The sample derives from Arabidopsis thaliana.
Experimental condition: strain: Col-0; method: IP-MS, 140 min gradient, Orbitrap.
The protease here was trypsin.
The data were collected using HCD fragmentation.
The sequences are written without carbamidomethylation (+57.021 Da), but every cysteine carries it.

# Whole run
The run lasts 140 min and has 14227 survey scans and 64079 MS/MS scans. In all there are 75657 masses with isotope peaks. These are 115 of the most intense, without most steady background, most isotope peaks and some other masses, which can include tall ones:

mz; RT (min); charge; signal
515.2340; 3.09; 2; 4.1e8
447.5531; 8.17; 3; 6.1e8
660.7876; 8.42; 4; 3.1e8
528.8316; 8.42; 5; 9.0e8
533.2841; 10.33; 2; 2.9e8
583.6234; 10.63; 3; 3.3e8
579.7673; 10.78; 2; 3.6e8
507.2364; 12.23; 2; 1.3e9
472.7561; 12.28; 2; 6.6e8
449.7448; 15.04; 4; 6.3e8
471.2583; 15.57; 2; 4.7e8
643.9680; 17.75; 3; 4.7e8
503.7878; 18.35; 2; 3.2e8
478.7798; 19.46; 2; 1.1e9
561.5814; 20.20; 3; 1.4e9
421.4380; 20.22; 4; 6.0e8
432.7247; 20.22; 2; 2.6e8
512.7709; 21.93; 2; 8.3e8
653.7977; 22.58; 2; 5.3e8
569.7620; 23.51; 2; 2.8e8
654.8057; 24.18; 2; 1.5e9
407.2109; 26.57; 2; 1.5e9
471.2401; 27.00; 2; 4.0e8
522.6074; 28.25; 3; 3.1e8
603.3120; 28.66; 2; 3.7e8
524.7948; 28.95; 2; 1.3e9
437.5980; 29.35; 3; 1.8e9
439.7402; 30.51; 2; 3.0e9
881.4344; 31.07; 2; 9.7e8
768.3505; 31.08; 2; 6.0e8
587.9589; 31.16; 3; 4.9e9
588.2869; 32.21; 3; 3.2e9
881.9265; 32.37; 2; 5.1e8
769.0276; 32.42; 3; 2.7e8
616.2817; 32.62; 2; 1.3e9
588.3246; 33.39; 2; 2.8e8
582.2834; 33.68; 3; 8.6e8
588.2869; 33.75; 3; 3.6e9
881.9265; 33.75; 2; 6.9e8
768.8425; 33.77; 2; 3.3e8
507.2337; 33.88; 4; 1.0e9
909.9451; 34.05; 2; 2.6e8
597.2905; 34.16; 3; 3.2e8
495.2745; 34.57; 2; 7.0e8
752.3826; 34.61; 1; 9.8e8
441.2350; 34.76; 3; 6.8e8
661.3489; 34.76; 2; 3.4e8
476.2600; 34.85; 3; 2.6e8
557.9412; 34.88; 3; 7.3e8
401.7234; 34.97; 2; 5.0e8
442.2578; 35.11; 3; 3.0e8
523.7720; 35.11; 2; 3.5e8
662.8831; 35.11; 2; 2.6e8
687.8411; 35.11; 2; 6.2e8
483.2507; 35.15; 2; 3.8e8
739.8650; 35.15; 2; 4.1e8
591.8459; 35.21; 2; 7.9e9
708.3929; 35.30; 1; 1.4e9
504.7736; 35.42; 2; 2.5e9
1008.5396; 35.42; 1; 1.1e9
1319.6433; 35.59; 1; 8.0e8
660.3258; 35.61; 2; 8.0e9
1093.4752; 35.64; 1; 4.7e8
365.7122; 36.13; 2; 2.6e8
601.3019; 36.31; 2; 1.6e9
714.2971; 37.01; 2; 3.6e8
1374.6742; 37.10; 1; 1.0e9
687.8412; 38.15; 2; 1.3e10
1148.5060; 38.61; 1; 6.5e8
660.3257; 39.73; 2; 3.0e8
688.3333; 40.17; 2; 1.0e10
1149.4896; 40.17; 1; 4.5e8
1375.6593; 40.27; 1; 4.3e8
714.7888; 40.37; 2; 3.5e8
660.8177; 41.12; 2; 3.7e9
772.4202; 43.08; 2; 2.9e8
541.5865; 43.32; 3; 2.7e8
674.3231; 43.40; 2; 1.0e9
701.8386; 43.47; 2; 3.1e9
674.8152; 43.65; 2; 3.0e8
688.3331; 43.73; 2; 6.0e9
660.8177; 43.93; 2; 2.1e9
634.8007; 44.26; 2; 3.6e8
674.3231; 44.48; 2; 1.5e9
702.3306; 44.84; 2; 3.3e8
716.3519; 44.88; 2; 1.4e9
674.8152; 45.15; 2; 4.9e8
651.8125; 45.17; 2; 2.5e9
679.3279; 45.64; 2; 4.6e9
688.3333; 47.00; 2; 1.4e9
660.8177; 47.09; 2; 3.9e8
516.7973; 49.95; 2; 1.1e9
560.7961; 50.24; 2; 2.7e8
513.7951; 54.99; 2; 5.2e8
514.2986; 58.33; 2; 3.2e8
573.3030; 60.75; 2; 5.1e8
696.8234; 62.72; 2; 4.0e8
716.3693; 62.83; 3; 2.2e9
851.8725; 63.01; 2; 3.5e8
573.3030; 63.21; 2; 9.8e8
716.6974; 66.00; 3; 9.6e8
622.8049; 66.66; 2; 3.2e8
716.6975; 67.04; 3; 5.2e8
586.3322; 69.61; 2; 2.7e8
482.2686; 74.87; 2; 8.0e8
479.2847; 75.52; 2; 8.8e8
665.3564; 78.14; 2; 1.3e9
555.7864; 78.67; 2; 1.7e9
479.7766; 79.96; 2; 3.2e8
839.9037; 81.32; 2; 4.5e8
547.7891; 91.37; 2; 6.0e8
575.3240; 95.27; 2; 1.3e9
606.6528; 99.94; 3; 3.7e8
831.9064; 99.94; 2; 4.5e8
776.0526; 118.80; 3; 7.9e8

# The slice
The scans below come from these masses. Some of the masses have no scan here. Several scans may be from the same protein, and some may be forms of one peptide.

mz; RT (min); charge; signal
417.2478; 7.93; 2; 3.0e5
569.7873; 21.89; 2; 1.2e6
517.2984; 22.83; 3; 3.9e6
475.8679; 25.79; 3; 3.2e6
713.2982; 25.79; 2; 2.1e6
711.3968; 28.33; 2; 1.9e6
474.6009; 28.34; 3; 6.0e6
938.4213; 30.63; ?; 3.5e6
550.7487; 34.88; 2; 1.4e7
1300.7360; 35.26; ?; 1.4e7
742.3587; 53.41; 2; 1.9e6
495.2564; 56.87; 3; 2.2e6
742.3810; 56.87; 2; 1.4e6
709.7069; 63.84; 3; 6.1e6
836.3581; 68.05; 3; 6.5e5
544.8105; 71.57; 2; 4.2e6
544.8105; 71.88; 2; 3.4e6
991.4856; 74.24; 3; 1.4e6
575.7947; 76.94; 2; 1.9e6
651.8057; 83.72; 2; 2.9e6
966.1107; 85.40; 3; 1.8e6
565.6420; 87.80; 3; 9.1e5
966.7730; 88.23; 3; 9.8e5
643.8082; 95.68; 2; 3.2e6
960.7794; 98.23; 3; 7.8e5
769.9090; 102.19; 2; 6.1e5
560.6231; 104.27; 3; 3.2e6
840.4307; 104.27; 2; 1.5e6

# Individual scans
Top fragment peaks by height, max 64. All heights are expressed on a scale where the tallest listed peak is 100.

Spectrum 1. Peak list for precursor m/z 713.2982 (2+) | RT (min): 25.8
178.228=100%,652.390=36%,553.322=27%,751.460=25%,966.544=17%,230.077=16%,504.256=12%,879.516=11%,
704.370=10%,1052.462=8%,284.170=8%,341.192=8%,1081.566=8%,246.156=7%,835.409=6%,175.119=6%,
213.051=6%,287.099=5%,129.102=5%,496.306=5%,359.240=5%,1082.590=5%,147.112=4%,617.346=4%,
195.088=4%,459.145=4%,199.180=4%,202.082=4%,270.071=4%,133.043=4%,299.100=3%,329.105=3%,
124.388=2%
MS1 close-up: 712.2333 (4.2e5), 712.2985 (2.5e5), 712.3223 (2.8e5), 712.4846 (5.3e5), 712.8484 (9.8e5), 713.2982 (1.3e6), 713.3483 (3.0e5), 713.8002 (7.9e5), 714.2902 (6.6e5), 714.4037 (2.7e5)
Best match: NDGSGCMSIYGHK
Confidence: 0.99
Source protein: Peptidyl-prolyl cis-trans isomerase CYP22 (CYP22, Q9ZVJ4)
What each peak is: 129.10 [y1-H2O], 133.04 [imm(C(cam))], 147.11 [y1], 202.08 [a2], 213.05 [b2-NH3], 230.08 [b2], 270.07 [b3-NH3], 284.17 [y2], 287.10 [b3], 341.19 [y3], 504.26 [y4], 617.35 [y5], 704.37 [y6], 835.41 [y7], 1052.46 [y9]
Likely interfering peptide: GDGNDSQVVGHIAR, charge 2, m/z 712.85; its peaks: 175.12 [y1], 246.16 [y2], 359.24 [y3], 459.15 [b5], 553.32 [y5], 652.39 [y6], 751.46 [y7], 879.52 [y8], 966.54 [y9], 1081.57 [y10]

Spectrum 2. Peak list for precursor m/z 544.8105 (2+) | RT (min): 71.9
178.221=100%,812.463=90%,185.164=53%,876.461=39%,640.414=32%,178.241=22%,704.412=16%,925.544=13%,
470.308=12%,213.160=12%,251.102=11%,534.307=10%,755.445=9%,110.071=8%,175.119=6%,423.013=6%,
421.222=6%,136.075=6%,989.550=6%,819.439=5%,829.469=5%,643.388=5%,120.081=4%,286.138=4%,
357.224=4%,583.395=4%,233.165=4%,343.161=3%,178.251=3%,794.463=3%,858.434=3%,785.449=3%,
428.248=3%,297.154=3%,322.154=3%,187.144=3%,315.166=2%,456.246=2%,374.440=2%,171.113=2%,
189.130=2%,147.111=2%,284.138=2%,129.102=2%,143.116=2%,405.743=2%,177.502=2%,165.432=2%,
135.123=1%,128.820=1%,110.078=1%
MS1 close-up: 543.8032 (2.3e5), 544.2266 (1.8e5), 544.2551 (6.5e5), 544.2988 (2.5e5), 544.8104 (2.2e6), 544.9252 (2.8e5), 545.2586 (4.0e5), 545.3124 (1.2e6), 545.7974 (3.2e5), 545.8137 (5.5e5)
Best match: VLGDGLLVM(ox)R
Confidence: 0.99
Source protein: Peptidyl-prolyl cis-trans isomerase CYP22 (CYP22, Q9ZVJ4)
What each peak is: 175.12 [y1], 185.16 [a2], 213.16 [b2], 286.14 [internal-LGD], 322.15 [y2], 343.16 [internal-LGDG], 357.22 [y3-CH4SO], 421.22 [y3], 470.31 [y4-CH4SO], 534.31 [y4], 583.40 [y5-CH4SO], 640.41 [y6-CH4SO], 704.41 [y6], 755.45 [y7-CH4SO], 812.46 [y8-CH4SO], 819.44 [y7], 876.46 [y8], 925.54 [y9-CH4SO], 989.55 [y9]

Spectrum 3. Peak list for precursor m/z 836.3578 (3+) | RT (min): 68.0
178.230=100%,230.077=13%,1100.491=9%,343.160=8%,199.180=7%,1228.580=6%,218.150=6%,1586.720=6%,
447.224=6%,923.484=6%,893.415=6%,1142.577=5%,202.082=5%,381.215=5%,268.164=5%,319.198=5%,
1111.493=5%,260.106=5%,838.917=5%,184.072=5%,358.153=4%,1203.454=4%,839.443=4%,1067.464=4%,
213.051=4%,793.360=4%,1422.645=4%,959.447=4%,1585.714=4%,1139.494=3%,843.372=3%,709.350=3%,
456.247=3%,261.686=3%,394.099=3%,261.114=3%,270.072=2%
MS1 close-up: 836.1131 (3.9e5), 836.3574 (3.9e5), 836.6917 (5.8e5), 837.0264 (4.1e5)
Against scan 1, the neutral mass is about 1081.47 Da heavier. Shared peaks include that scan's b2. Moved by the same mass: that scan's y1 to 1228.58 (y10 here), y3 to 1422.65 (y12 here), y4 to 1585.71 (y13 here).
Best match: NDGSGCMSIYGHKFEDENFTAK
Confidence: 0.90
Source protein: Peptidyl-prolyl cis-trans isomerase CYP22 (CYP22, Q9ZVJ4)
What each peak is: 202.08 [a2], 213.05 [b2-NH3], 218.15 [y2], 230.08 [b2], 270.07 [b3-NH3], 319.20 [y3], 709.35 [y6], 793.36 [y13²⁺], 893.42 [y15²⁺], 1067.46 [y18²⁺], 1100.49 [y9], 1139.49 [y20²⁺], 1228.58 [y10], 1422.65 [y12], 1585.71 [y13], 1586.72 [y13+i]

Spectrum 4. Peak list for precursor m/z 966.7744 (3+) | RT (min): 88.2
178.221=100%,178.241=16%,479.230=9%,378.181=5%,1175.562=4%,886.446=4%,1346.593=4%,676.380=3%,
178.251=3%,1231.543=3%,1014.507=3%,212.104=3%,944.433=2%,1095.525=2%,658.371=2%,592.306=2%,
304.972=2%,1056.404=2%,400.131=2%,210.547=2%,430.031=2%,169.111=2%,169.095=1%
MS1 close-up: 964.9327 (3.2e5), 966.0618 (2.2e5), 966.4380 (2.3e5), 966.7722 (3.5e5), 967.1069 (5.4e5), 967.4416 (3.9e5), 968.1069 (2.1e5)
Best match: HTGPGLLSM(ox)ANSGPNTN(deam)GCQFFITCAK isolated at M+1
Confidence: 0.85
Source protein: Peptidyl-prolyl cis-trans isomerase CYP22 (CYP22, Q9ZVJ4)
What each peak is: 212.10 [internal-GPG], 378.18 [y3], 479.23 [y4], 592.31 [y5], 658.37 [b7-H2O], 676.38 [b7], 886.45 [y7], 1014.51 [y8], 1095.53 [b11], 1231.54 [y10], 1346.59 [y11]

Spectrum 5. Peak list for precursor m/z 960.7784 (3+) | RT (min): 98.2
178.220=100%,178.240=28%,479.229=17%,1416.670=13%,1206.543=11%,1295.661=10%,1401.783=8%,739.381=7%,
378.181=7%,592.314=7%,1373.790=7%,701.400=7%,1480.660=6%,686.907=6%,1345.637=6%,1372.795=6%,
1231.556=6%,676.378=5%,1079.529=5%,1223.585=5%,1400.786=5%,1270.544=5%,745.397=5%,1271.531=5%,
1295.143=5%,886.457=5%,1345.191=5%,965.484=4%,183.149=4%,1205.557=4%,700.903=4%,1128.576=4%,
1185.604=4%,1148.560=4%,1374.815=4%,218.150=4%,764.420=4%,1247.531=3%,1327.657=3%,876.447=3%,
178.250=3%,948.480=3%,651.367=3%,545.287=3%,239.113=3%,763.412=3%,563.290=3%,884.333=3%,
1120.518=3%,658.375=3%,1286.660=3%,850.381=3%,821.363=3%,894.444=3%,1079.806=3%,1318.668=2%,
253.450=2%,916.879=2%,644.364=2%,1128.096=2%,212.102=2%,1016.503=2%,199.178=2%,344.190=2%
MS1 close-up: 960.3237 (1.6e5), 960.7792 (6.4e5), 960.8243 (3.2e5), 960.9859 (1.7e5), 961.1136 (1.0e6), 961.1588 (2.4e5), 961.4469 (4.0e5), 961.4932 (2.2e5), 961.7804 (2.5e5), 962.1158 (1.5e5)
Best match: HTGPGLLSMANSGPNTNGCQFFITCAK
Confidence: 0.99
Source protein: Peptidyl-prolyl cis-trans isomerase CYP22 (CYP22, Q9ZVJ4)
What each peak is: 212.10 [internal-GPG], 218.15 [y2], 239.11 [b2], 378.18 [y3], 479.23 [y4], 545.29 [b6-H2O], 563.29 [b6], 592.31 [y5], 658.38 [b7-H2O], 676.38 [b7], 739.38 [y6], 745.40 [b8-H2O], 763.41 [b8], 876.45 [b9-H2O], 886.46 [y7], 894.44 [b9], 965.48 [b10], 1079.53 [b11], 1148.56 [b12-H2O], 1205.56 [b13-H2O], 1206.54 [b13-NH3], 1223.59 [b13], 1231.56 [y10], 1416.67 [b15-H2O]

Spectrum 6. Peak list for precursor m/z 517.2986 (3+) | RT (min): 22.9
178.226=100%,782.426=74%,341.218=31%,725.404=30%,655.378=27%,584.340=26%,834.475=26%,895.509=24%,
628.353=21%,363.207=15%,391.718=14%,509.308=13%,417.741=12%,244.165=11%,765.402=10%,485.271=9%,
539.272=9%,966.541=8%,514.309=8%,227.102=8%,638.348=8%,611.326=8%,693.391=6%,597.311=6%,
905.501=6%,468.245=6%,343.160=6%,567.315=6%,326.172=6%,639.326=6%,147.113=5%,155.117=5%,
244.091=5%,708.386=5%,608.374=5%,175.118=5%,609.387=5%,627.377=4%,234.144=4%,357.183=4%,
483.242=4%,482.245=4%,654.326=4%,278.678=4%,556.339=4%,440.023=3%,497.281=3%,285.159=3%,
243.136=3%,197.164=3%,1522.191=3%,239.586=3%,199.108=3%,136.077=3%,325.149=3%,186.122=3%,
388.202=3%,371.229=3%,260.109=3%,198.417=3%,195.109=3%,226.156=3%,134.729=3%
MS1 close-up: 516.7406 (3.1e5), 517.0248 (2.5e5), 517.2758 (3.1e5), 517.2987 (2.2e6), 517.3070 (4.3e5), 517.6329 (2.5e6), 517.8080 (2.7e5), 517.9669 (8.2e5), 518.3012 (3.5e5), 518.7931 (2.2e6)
Best match: KIENVAIGPNNRPK
Confidence: 0.99
Source protein: Peptidyl-prolyl cis-trans isomerase CYP22 (CYP22, Q9ZVJ4)
What each peak is: 147.11 [y1], 226.16 [y2-H2O], 243.14 [internal-IE], 244.09 [internal-EN], 244.17 [y2], 325.15 [internal-ENV-H2O], 341.22 [internal-VAIG], 343.16 [internal-ENV], 363.21 [y6²⁺], 371.23 [b3], 391.72 [y7²⁺], 468.25 [b4-NH3], 482.25 [internal-PNNR], 485.27 [b4], 497.28 [y4-NH3], 514.31 [y4], 567.32 [b5-NH3], 584.34 [b5], 611.33 [y5-NH3], 628.35 [y5], 638.35 [b6-NH3], 655.38 [b6], 693.39 [b13-H2O²⁺], 725.40 [y6], 765.40 [y7-NH3], 782.43 [y7], 895.51 [y8], 905.50 [b9-NH3], 966.54 [y9]

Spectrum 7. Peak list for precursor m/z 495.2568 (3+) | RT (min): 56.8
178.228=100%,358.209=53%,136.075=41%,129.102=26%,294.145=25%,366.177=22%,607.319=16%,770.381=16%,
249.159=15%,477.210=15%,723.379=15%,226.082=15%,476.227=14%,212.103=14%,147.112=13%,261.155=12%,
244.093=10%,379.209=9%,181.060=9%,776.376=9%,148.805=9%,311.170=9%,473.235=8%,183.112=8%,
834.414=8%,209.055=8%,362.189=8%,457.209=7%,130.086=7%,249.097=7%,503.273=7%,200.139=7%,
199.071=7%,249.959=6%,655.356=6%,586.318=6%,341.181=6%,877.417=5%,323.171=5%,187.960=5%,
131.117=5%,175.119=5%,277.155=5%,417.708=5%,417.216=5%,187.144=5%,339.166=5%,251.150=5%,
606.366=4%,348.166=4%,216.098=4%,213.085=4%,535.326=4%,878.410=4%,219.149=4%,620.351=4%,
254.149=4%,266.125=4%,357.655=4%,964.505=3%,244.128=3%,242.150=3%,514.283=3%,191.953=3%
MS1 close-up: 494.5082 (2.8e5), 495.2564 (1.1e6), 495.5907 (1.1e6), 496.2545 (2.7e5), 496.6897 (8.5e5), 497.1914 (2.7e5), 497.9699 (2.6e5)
Best match: ENIYLQHLDPNK
Confidence: 0.99
Source protein: DNA topoisomerase 6 subunit B (TOP6B, Q9C5V6)
What each peak is: 129.10 [y1-H2O], 130.09 [y1-NH3], 136.08 [imm(Y)], 147.11 [y1], 216.10 [a2], 226.08 [b2-H2O], 244.09 [b2], 244.13 [y2-NH3], 261.16 [y2], 339.17 [b3-H2O], 341.18 [y3-NH3], 358.21 [y3], 362.19 [y6²⁺], 366.18 [internal-HLD], 379.21 [internal-LQH], 417.22 [y7-H2O²⁺], 417.71 [y7-NH3²⁺], 473.24 [y4], 586.32 [y5], 723.38 [y6], 834.41 [y7-NH3]

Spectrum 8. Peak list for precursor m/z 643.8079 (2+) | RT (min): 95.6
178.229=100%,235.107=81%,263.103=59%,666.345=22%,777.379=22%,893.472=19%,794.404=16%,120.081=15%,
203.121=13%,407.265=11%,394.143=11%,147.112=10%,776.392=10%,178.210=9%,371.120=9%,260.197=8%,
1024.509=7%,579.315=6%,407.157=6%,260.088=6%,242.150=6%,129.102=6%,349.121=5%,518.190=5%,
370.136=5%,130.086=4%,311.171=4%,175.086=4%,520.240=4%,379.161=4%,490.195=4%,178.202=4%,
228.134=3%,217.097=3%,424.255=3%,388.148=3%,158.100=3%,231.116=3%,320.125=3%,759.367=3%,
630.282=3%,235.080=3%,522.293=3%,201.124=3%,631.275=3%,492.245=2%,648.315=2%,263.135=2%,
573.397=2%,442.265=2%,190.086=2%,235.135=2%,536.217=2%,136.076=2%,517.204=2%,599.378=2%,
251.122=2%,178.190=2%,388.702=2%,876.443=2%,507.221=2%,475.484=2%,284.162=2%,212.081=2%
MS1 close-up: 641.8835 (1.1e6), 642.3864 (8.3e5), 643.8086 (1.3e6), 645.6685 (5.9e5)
Best match: DFMVQSGDFLK
Confidence: 0.99
Source protein: Peptidyl-prolyl cis-trans isomerase CYP22 (CYP22, Q9ZVJ4)
What each peak is: 120.08 [imm(F)], 129.10 [y1-H2O], 130.09 [y1-NH3], 147.11 [y1], 203.12 [internal-MV-CO], 228.13 [internal-VQ], 231.12 [internal-MV], 235.11 [a2], 260.09 [internal-SGD], 260.20 [y2], 263.10 [b2], 320.13 [internal-GDF], 388.15 [internal-QSGD], 388.70 [y7-H2O²⁺], 394.14 [b3], 407.16 [internal-SGDF], 407.27 [y3], 522.29 [y4], 579.32 [y5], 666.35 [y6], 776.39 [y7-H2O], 777.38 [y7-NH3], 794.40 [y7], 876.44 [y8-NH3], 893.47 [y8], 1024.51 [y9]

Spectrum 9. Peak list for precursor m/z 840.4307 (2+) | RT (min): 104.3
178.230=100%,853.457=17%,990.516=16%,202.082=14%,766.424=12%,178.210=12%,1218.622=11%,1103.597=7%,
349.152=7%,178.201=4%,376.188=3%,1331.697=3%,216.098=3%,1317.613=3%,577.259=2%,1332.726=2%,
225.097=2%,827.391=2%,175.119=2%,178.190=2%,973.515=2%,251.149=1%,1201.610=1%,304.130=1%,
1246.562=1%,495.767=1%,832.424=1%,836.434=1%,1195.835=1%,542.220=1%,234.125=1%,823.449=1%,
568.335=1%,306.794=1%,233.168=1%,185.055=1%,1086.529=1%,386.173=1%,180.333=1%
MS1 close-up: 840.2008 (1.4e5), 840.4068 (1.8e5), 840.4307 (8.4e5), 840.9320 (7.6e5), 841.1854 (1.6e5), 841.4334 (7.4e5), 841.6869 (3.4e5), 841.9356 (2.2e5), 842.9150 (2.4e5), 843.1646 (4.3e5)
Best match: SNFIDLHSPTFVFR
Confidence: 0.99
Source protein: DNA topoisomerase 6 subunit B (TOP6B, Q9C5V6)
What each peak is: 175.12 [y1], 185.06 [b2-NH3], 202.08 [b2], 225.10 [internal-HS], 251.15 [internal-LH], 349.15 [b3], 376.19 [internal-FID], 495.77 [y8²⁺], 568.34 [y4], 577.26 [b5], 766.42 [y6], 827.39 [b7], 836.43 [y7-NH3], 853.46 [y7], 990.52 [y8], 1103.60 [y9], 1201.61 [y10-NH3], 1218.62 [y10], 1331.70 [y11]

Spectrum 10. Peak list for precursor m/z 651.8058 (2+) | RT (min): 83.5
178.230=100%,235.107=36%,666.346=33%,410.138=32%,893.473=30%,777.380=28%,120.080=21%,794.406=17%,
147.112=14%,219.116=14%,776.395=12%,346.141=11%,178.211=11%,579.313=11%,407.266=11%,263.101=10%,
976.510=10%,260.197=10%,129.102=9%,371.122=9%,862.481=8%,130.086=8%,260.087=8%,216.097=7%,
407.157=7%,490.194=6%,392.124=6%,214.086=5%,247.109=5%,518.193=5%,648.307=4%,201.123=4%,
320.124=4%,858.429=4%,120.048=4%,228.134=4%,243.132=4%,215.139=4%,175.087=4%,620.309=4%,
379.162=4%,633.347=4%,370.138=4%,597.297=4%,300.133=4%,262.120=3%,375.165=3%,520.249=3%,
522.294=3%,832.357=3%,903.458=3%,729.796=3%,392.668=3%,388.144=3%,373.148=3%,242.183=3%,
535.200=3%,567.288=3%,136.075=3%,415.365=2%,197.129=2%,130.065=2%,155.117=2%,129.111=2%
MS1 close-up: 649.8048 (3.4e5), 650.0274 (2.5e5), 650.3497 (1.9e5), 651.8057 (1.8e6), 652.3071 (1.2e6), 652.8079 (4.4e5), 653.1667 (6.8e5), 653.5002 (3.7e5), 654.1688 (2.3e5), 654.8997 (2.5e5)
Relative to scan 8, this peptide measures about 16.00 Da heavier. Shared peaks include scan 8's y1, y2, y3, y4, y5, y6, y7 and y8. Moved by the same mass: scan 8's b3 to 410.14.
Best match: DFM(ox)VQSGDFLK
Confidence: 0.99
Source protein: Peptidyl-prolyl cis-trans isomerase CYP22 (CYP22, Q9ZVJ4)
What each peak is: 120.08 [imm(F)], 129.10 [y1-H2O], 130.09 [y1-NH3], 147.11 [y1], 216.10 [internal-QS], 219.12 [internal-M(ox)V-CO], 228.13 [internal-VQ], 235.11 [a2], 247.11 [internal-M(ox)V], 260.09 [internal-SGD], 260.20 [y2], 263.10 [b2], 320.12 [internal-GDF], 346.14 [b3-CH4SO], 388.14 [internal-QSGD], 392.12 [b3-H2O], 407.16 [internal-SGDF], 407.27 [y3], 410.14 [b3], 522.29 [y4], 579.31 [y5], 666.35 [y6], 776.40 [y7-H2O], 777.38 [y7-NH3], 794.41 [y7], 893.47 [y8], 976.51 [y9-CH4SO]

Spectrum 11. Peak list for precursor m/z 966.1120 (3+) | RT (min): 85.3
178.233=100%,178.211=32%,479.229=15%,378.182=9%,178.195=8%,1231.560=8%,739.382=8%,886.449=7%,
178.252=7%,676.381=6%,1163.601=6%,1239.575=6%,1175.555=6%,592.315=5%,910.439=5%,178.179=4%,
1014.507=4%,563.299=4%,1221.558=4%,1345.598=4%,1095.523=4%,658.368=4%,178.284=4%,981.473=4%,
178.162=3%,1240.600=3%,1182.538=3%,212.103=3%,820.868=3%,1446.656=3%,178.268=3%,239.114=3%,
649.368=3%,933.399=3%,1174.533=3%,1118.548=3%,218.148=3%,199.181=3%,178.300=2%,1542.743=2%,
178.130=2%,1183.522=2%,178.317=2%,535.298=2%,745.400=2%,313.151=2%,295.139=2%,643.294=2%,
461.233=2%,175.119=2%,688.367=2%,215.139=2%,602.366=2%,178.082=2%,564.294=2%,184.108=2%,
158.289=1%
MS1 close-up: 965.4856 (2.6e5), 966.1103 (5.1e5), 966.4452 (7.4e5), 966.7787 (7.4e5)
Against scan 5, this peptide measures about 16.00 Da heavier. Recurring here: that scan's b7, y2, y3, y4, y5, y6, y7 and y10. Moved by the same mass: scan 5's b9 to 910.44, b10 to 981.47, b11 to 1095.52, b13 to 1239.58.
Best match: HTGPGLLSM(ox)ANSGPNTNGCQFFITCAK
Confidence: 0.99
Source protein: Peptidyl-prolyl cis-trans isomerase CYP22 (CYP22, Q9ZVJ4)
What each peak is: 212.10 [internal-GPG], 218.15 [y2], 239.11 [b2], 295.14 [internal-PNT-H2O], 313.15 [internal-PNT], 378.18 [y3], 479.23 [y4], 535.30 [a6], 563.30 [b6], 592.32 [y5], 658.37 [b7-H2O], 676.38 [b7], 739.38 [y6], 745.40 [b8-H2O], 820.87 [y14-NH3²⁺], 886.45 [y7], 910.44 [b9], 933.40 [b19-NH3²⁺], 981.47 [b10], 1014.51 [y8], 1095.52 [b11], 1174.53 [y9], 1182.54 [b12], 1221.56 [b13-H2O], 1231.56 [y10], 1239.58 [b13], 1345.60 [y11], 1446.66 [y12]

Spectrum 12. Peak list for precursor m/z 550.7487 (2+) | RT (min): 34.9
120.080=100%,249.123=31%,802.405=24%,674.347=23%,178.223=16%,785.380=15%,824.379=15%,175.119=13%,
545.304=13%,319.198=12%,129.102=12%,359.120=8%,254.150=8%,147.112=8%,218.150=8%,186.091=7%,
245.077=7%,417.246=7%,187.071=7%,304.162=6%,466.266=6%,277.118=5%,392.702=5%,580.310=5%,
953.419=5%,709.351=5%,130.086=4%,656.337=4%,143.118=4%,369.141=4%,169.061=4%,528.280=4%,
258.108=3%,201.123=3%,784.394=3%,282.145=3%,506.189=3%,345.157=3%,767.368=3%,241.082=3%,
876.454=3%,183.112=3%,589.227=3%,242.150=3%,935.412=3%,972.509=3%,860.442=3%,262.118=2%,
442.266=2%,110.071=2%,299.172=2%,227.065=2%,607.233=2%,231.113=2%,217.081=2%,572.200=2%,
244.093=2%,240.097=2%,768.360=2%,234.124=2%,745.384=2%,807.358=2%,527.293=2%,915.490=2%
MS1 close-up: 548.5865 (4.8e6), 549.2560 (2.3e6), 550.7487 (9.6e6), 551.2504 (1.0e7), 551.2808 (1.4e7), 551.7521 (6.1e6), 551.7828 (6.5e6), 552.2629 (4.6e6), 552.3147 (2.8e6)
Compared with scan 3, the neutral mass is about 1406.57 Da lighter. The peaks in common include scan 3's y2, y3 and y6.
Best match: FEDENFTAK
Confidence: 0.99
Source protein: Peptidyl-prolyl cis-trans isomerase CYP22 (CYP22, Q9ZVJ4)
What each peak is: 120.08 [imm(F)], 129.10 [y1-H2O], 130.09 [y1-NH3], 147.11 [y1], 201.12 [y2-NH3], 217.08 [internal-ED-CO], 218.15 [y2], 227.07 [internal-ED-H2O], 234.12 [internal-NF-CO], 244.09 [internal-EN], 245.08 [internal-ED], 249.12 [a2], 262.12 [internal-NF], 277.12 [b2], 282.15 [y5-NH3²⁺], 319.20 [y3], 359.12 [internal-DEN], 466.27 [y4], 506.19 [internal-DENF], 580.31 [y5], 709.35 [y6], 807.36 [y7-NH3], 824.38 [y7], 935.41 [y8-H2O], 953.42 [y8]
Likely interfering peptide: EGIQEQLER, charge 2, m/z 551.28; its peaks: 175.12 [y1], 187.07 [b2], 304.16 [y2], 417.25 [y3], 545.30 [y4], 674.35 [y5], 802.41 [y6], 915.49 [y7], 972.51 [y8]

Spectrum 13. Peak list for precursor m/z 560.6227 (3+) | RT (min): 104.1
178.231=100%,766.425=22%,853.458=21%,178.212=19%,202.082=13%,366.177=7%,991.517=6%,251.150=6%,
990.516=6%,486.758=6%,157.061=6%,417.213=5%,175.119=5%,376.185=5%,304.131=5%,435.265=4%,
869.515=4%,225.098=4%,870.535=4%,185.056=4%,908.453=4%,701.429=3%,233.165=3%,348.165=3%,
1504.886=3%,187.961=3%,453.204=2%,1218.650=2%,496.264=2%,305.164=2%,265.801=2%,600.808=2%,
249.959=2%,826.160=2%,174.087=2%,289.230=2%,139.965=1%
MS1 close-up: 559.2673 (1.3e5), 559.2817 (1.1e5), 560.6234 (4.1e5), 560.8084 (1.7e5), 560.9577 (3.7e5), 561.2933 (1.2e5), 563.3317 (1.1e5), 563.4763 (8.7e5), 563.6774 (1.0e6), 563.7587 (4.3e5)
The same neutral mass as scan 9, in a different charge state and at about the same time. Recurring here: that scan's b2, y1, y6, y7 and y8.
Best match: SNFIDLHSPTFVFR
Confidence: 0.90
Source protein: DNA topoisomerase 6 subunit B (TOP6B, Q9C5V6)
What each peak is: 174.09 [a2], 175.12 [y1], 185.06 [b2-NH3], 202.08 [b2], 305.16 [y2-NH3], 366.18 [internal-DLH], 376.19 [internal-FID], 486.76 [y8-H2O²⁺], 600.81 [y10-H2O²⁺], 766.43 [y6], 853.46 [y7], 990.52 [y8], 991.52 [y8+i]

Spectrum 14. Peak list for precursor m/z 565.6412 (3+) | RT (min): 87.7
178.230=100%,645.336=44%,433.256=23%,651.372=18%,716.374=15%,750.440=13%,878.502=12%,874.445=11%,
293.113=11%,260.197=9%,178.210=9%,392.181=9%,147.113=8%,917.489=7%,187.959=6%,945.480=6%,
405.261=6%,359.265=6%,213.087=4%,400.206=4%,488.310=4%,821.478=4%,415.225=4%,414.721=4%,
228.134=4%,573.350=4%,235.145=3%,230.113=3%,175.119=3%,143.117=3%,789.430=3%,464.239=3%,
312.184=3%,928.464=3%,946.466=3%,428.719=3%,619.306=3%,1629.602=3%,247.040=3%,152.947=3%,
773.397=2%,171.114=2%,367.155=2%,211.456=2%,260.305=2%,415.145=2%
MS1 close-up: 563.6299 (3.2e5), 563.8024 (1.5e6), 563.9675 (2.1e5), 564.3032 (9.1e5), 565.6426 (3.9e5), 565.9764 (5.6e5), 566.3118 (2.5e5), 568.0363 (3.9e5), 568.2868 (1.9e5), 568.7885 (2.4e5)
Best match: RYIPDATGAVYEVLK
Confidence: 0.99
Source protein: DNA topoisomerase 6 subunit B (TOP6B, Q9C5V6)
What each peak is: 143.12 [internal-AV-CO], 147.11 [y1], 171.11 [internal-AV], 213.09 [internal-PD], 228.13 [internal-GAV], 230.11 [internal-ATG], 260.20 [y2], 293.11 [internal-YE], 359.27 [y3], 392.18 [internal-VYE], 400.21 [b7-H2O²⁺], 405.26 [a3], 428.72 [b8-H2O²⁺], 433.26 [b3], 464.24 [b9-H2O²⁺], 488.31 [y4], 645.34 [b5], 651.37 [y5], 716.37 [b6], 750.44 [y6], 821.48 [y7], 874.45 [b8], 878.50 [y8], 917.49 [a9], 945.48 [b9]

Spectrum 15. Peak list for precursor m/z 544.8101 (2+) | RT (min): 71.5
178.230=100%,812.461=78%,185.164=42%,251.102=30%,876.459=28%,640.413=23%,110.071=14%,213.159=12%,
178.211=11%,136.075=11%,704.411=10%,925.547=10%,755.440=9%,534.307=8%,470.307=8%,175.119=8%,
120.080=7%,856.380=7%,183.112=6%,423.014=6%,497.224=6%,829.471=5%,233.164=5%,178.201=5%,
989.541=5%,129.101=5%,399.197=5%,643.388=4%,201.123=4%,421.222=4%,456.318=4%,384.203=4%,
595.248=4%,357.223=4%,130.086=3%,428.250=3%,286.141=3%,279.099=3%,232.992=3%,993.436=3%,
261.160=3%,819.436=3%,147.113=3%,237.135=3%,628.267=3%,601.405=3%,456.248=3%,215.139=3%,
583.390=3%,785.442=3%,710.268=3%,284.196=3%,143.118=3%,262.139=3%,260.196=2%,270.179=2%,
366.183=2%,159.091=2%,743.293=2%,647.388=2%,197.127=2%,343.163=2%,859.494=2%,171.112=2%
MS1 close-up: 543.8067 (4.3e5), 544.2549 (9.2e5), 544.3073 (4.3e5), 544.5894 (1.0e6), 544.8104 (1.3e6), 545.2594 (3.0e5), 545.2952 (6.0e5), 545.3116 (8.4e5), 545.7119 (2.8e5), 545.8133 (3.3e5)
The same precursor as scan 2 and at about the same time. The peaks in common include that scan's b2, y1, y3, y4, y6, y7, y8 and y9.
Best match: VLGDGLLVM(ox)R
Confidence: 0.99
Source protein: Peptidyl-prolyl cis-trans isomerase CYP22 (CYP22, Q9ZVJ4)
What each peak is: 175.12 [y1], 185.16 [a2], 213.16 [b2], 270.18 [b3], 284.20 [internal-GLL], 286.14 [internal-LGD], 343.16 [internal-LGDG], 357.22 [y3-CH4SO], 421.22 [y3], 470.31 [y4-CH4SO], 534.31 [y4], 583.39 [y5-CH4SO], 640.41 [y6-CH4SO], 647.39 [y5], 704.41 [y6], 755.44 [y7-CH4SO], 812.46 [y8-CH4SO], 819.44 [y7], 876.46 [y8], 925.55 [y9-CH4SO], 989.54 [y9]

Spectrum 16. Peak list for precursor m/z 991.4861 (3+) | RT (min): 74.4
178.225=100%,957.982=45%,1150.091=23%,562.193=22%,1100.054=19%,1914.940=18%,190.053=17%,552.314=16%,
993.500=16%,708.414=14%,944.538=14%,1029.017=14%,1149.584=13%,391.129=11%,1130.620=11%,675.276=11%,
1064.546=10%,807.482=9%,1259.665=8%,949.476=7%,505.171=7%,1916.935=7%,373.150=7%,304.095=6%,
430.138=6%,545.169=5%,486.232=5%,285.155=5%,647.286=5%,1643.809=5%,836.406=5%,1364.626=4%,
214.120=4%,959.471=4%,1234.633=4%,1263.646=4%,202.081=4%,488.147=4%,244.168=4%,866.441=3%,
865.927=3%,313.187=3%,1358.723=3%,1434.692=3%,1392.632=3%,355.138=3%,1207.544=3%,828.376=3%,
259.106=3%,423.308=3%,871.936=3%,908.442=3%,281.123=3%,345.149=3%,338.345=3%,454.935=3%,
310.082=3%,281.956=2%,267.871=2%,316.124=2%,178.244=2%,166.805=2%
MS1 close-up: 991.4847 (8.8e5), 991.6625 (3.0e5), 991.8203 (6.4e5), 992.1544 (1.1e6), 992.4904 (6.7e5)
Best match: (ac)-M(ox)NSGGGIVAAAAPSSGGGNVEWHVRPPNPK
Confidence: 0.99
Source protein: Peptidyl-prolyl cis-trans isomerase CYP22 (CYP22, Q9ZVJ4)
What each peak is: 190.05 [b1], 202.08 [internal-NS], 214.12 [internal-NV], 244.17 [y2], 285.16 [internal-GGGI], 304.10 [b2], 313.19 [internal-VAAA], 316.12 [internal-NSGG], 391.13 [b3], 430.14 [b4-H2O], 488.15 [b5-NH3], 505.17 [b5], 545.17 [b6-NH3], 552.31 [y5], 562.19 [b6], 675.28 [b7], 708.41 [y6], 807.48 [y7], 865.93 [y16²⁺], 944.54 [y8], 949.48 [y18-NH3²⁺], 957.98 [y18²⁺], 993.50 [y19²⁺], 1029.02 [y20²⁺], 1064.55 [y21²⁺], 1100.05 [y22²⁺], 1130.62 [y9], 1149.58 [y23²⁺], 1150.09 [y23²⁺+i], 1234.63 [y25²⁺], 1259.67 [y10], 1358.72 [y11], 1643.81 [y15], 1914.94 [y18]

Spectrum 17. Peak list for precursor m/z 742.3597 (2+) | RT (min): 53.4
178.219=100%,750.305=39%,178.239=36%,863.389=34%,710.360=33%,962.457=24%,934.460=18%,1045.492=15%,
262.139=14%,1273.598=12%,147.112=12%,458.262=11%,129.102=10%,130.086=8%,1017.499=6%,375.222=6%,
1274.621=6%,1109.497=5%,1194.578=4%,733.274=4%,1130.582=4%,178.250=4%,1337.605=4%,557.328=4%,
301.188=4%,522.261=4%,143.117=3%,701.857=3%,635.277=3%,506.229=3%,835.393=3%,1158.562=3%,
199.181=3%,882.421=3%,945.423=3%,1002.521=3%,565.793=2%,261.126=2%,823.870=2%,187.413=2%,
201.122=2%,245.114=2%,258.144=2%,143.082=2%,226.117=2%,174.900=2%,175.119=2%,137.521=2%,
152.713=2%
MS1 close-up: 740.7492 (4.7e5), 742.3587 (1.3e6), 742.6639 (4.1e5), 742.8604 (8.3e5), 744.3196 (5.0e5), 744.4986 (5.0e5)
Best match: RYGEEDIVM(ox)LDK
Confidence: 0.99
Source protein: DNA topoisomerase 6 subunit B (TOP6B, Q9C5V6)
What each peak is: 129.10 [y1-H2O], 130.09 [y1-NH3], 147.11 [y1], 245.11 [y2-NH3], 262.14 [y2], 375.22 [y3], 458.26 [y4-CH4SO], 522.26 [y4], 557.33 [y5-CH4SO], 635.28 [b5], 710.36 [precursor-CH4SO²⁺], 733.27 [b6-NH3], 750.31 [b6], 835.39 [a7], 863.39 [b7], 934.46 [a8], 945.42 [b8-NH3], 962.46 [b8], 1045.49 [b9-CH4SO], 1109.50 [b9], 1273.60 [b11-CH4SO], 1337.61 [b11]

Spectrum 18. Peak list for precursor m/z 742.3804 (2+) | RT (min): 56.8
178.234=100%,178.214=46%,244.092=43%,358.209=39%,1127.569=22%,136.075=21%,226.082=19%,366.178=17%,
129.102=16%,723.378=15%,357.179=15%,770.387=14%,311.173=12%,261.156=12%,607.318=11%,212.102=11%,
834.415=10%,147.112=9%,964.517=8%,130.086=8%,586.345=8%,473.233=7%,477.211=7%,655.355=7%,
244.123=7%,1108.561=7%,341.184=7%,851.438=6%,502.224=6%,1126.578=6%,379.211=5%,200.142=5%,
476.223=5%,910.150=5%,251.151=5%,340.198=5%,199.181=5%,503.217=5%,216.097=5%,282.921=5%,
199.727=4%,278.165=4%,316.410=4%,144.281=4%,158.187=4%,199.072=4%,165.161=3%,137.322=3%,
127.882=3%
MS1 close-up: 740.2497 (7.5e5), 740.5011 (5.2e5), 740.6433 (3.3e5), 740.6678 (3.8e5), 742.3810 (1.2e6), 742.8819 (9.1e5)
Same neutral mass as scan 7, at another charge and at about the same time. Recurring here: scan 7's b2, y1, y2, y3, y4 and y6.
Best match: ENIYLQHLDPNK
Confidence: 0.99
Source protein: DNA topoisomerase 6 subunit B (TOP6B, Q9C5V6)
What each peak is: 129.10 [y1-H2O], 130.09 [y1-NH3], 136.08 [imm(Y)], 147.11 [y1], 212.10 [internal-PN], 216.10 [a2], 226.08 [b2-H2O], 244.09 [b2], 251.15 [internal-HL], 261.16 [y2], 340.20 [y3-H2O], 341.18 [y3-NH3], 357.18 [b3], 358.21 [y3], 366.18 [internal-HLD], 379.21 [internal-LQH], 473.23 [y4], 502.22 [b4-H2O], 503.22 [b4-NH3], 723.38 [y6], 834.42 [y7-NH3], 851.44 [y7], 964.52 [y8], 1127.57 [y9]

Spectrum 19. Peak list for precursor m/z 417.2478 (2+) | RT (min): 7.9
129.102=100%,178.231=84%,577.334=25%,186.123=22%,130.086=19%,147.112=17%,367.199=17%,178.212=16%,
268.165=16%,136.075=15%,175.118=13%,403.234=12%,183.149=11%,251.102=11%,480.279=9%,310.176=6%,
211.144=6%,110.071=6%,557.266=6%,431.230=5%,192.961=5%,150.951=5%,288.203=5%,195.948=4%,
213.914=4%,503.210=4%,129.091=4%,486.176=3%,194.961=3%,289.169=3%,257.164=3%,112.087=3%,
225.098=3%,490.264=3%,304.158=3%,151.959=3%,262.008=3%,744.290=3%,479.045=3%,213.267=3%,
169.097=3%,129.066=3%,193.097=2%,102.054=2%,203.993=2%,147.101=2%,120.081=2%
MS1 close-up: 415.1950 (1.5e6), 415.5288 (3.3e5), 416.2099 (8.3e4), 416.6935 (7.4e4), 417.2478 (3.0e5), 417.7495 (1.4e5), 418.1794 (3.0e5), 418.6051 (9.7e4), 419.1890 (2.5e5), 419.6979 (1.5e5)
Best match: AGKPLGYK
Confidence: 0.90
Source protein: Peptidyl-prolyl cis-trans isomerase CYP22 (CYP22, Q9ZVJ4)
What each peak is: 129.07 [b2], 129.10 [y1-H2O], 130.09 [y1-NH3], 136.08 [imm(Y)], 147.11 [y1], 169.10 [b4-NH3²⁺], 257.16 [b3], 268.17 [internal-PLG], 289.17 [y5²⁺], 310.18 [y2], 367.20 [y3], 431.23 [internal-PLGY], 480.28 [y4], 577.33 [y5]

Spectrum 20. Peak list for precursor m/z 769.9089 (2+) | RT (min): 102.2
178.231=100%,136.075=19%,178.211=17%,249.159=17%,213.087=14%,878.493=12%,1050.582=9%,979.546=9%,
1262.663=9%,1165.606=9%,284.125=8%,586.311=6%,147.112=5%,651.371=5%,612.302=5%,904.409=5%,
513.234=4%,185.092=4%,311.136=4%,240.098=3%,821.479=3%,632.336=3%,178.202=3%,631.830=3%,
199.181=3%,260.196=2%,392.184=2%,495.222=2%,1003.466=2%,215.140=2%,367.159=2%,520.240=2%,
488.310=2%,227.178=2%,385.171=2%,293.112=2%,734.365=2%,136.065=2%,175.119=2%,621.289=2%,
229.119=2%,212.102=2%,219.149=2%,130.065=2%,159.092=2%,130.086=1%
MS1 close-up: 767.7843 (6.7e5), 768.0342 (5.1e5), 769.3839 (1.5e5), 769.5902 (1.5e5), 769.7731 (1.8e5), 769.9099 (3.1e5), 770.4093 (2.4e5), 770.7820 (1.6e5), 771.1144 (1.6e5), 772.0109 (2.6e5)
Relative to scan 14, this peptide measures about 156.10 Da lighter. Recurring here: scan 14's y1, y2, y4, y5, y7 and y8.
Best match: YIPDATGAVYEVLK
Confidence: 0.99
Source protein: DNA topoisomerase 6 subunit B (TOP6B, Q9C5V6)
What each peak is: 130.09 [y1-NH3], 136.08 [imm(Y)], 147.11 [y1], 249.16 [a2], 260.20 [y2], 284.13 [internal-PDA], 385.17 [internal-PDAT], 392.18 [internal-VYE], 488.31 [y4], 631.83 [y12²⁺], 632.34 [y12²⁺+i], 651.37 [y5], 821.48 [y7], 878.49 [y8], 979.55 [y9], 1050.58 [y10], 1165.61 [y11], 1262.66 [y12]

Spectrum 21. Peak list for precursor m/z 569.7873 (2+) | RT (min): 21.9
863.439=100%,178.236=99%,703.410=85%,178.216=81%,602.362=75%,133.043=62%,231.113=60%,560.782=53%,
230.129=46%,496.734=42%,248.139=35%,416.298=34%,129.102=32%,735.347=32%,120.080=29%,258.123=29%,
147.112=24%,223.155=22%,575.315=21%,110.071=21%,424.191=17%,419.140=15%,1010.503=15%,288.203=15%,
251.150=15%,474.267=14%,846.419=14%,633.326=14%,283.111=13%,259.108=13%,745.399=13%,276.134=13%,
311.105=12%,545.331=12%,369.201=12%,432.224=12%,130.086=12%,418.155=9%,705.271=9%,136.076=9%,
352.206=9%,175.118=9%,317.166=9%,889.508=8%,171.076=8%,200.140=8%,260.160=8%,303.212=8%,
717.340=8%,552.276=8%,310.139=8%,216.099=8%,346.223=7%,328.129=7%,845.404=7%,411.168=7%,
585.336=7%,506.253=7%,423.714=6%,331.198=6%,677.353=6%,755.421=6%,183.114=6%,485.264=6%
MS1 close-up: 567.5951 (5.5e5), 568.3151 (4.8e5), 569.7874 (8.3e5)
Best match: QFCTGELRK
Confidence: 0.99
Source protein: Peptidyl-prolyl cis-trans isomerase CYP22 (CYP22, Q9ZVJ4)
What each peak is: 120.08 [imm(F)], 129.10 [y1-H2O], 130.09 [y1-NH3], 133.04 [imm(C(cam))], 147.11 [y1], 248.14 [a2], 258.12 [b2-H2O], 259.11 [b2-NH3], 276.13 [b2], 303.21 [y2], 352.21 [y6²⁺], 416.30 [y3], 418.16 [b3-H2O], 419.14 [b3-NH3], 423.71 [y7-NH3²⁺], 432.22 [y7²⁺], 496.73 [b8²⁺], 560.78 [precursor-H2O²⁺], 585.34 [y5-NH3], 602.36 [y5], 703.41 [y6], 705.27 [b6-H2O], 846.42 [y7-NH3], 863.44 [y7], 1010.50 [y8]

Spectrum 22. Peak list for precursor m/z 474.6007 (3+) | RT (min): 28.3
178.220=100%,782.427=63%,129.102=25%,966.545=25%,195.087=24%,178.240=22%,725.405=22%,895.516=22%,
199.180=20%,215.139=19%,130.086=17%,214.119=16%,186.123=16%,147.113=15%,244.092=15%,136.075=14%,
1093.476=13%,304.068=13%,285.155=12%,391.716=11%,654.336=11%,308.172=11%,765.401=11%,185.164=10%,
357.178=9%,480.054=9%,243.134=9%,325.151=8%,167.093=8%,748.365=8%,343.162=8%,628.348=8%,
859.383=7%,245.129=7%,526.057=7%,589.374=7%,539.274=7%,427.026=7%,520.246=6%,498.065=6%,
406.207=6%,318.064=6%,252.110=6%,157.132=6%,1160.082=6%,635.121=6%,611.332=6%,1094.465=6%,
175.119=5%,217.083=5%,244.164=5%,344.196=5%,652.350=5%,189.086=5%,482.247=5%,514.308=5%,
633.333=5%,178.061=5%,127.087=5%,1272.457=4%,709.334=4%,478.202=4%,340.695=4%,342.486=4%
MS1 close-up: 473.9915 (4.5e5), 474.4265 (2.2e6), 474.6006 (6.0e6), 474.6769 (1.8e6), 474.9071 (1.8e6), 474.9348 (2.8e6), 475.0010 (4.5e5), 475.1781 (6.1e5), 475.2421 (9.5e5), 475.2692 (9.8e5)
Compared with scan 6, the neutral mass is about 128.09 Da lighter. The peaks in common include that scan's y2, y4, y5, y6, y7, y7²⁺, y8 and y9. Moved by the same mass: that scan's b3 to 243.13 (b2 here), b4 to 357.18 (b3 here).
Best match: IENVAIGPNNRPK
Confidence: 0.99
Source protein: Peptidyl-prolyl cis-trans isomerase CYP22 (CYP22, Q9ZVJ4)
What each peak is: 129.10 [y1-H2O], 130.09 [y1-NH3], 147.11 [y1], 215.14 [a2], 243.13 [b2], 244.16 [y2], 285.16 [internal-NVA], 325.15 [internal-ENV-H2O], 343.16 [internal-ENV], 357.18 [b3], 391.72 [y7²⁺], 482.25 [internal-PNNR], 514.31 [y4], 611.33 [y5-NH3], 628.35 [y5], 725.41 [y6], 765.40 [y7-NH3], 782.43 [y7], 895.52 [y8], 966.55 [y9]

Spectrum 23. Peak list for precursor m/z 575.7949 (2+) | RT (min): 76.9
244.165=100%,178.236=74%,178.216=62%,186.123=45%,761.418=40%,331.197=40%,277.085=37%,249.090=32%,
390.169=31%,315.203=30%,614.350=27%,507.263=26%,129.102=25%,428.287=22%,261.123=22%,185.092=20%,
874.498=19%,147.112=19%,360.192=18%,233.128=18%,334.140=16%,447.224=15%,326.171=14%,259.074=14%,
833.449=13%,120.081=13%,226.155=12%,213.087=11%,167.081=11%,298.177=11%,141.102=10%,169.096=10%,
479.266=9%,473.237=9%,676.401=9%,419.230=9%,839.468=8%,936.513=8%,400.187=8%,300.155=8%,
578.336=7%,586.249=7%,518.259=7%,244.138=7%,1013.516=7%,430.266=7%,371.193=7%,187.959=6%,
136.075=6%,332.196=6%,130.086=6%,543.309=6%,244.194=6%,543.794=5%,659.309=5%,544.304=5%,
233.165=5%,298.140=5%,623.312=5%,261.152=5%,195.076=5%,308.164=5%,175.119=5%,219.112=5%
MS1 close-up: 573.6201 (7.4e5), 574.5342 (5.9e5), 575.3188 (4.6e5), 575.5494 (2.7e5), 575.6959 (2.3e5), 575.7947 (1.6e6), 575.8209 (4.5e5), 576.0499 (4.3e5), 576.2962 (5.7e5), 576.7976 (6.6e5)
Best match: M(ox)ELFADIAPK
Confidence: 0.99
Source protein: Peptidyl-prolyl cis-trans isomerase CYP22 (CYP22, Q9ZVJ4)
What each peak is: 120.08 [imm(F)], 129.10 [y1-H2O], 130.09 [y1-NH3], 147.11 [y1], 213.09 [b2-CH4SO], 226.16 [y2-H2O], 244.17 [y2], 249.09 [a2], 259.07 [b2-H2O], 277.09 [b2], 298.18 [y3-NH3], 300.16 [internal-ADI], 315.20 [y3], 326.17 [b3-CH4SO], 332.20 [internal-LFA], 334.14 [internal-FAD], 371.19 [internal-ADIA], 390.17 [b3], 428.29 [y4], 447.22 [internal-LFAD], 473.24 [b4-CH4SO], 543.31 [y5], 543.79 [precursor-CH4SO²⁺], 614.35 [y6], 761.42 [y7], 874.50 [y8]

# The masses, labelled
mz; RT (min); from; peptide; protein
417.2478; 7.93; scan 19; AGKPLGYK; CYP22
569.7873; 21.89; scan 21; QFCTGELRK; CYP22
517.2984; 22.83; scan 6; KIENVAIGPNNRPK; CYP22
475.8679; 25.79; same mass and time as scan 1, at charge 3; NDGSGCMSIYGHK; CYP22
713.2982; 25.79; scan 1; NDGSGCMSIYGHK; CYP22
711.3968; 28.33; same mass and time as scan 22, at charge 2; IENVAIGPNNRPK; CYP22
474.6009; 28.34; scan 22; IENVAIGPNNRPK; CYP22
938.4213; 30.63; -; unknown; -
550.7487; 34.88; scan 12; FEDENFTAK; CYP22
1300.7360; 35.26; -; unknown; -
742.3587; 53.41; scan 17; RYGEEDIVM(ox)LDK; TOP6B
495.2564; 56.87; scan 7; ENIYLQHLDPNK; TOP6B
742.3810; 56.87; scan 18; ENIYLQHLDPNK; TOP6B
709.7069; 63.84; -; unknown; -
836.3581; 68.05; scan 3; NDGSGCMSIYGHKFEDENFTAK; CYP22
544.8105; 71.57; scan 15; VLGDGLLVM(ox)R; CYP22
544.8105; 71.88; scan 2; VLGDGLLVM(ox)R; CYP22
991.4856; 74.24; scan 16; (ac)-M(ox)NSGGGIVAAAAPSSGGGNVEWHVRPPNPK; CYP22
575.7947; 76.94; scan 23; M(ox)ELFADIAPK; CYP22
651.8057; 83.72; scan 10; DFM(ox)VQSGDFLK; CYP22
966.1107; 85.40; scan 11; HTGPGLLSM(ox)ANSGPNTNGCQFFITCAK; CYP22
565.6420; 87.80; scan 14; RYIPDATGAVYEVLK; TOP6B
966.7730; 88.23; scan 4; HTGPGLLSM(ox)ANSGPNTN(deam)GCQFFITCAK isolated at M+1; CYP22
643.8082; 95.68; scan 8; DFMVQSGDFLK; CYP22
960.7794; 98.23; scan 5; HTGPGLLSMANSGPNTNGCQFFITCAK; CYP22
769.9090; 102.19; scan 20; YIPDATGAVYEVLK; TOP6B
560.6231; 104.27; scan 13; SNFIDLHSPTFVFR; TOP6B
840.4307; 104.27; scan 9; SNFIDLHSPTFVFR; TOP6B

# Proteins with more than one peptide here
- Scans 1, 2, 3, 4, 5, 6, 8, 10, 11, 12, 15, 16, 19, 21, 22 and 23: 12 peptides of Peptidyl-prolyl cis-trans isomerase CYP22 (CYP22, Q9ZVJ4). These scans cover residues 1-30, 50-59, 66-82, 92-151 and 165-188 of its 199 residues.
- Scans 7, 9, 13, 14, 17, 18 and 20: 5 peptides of DNA topoisomerase 6 subunit B (TOP6B, Q9C5V6). These scans cover residues 563-577, 589-600 and 642-667 of its 670 residues.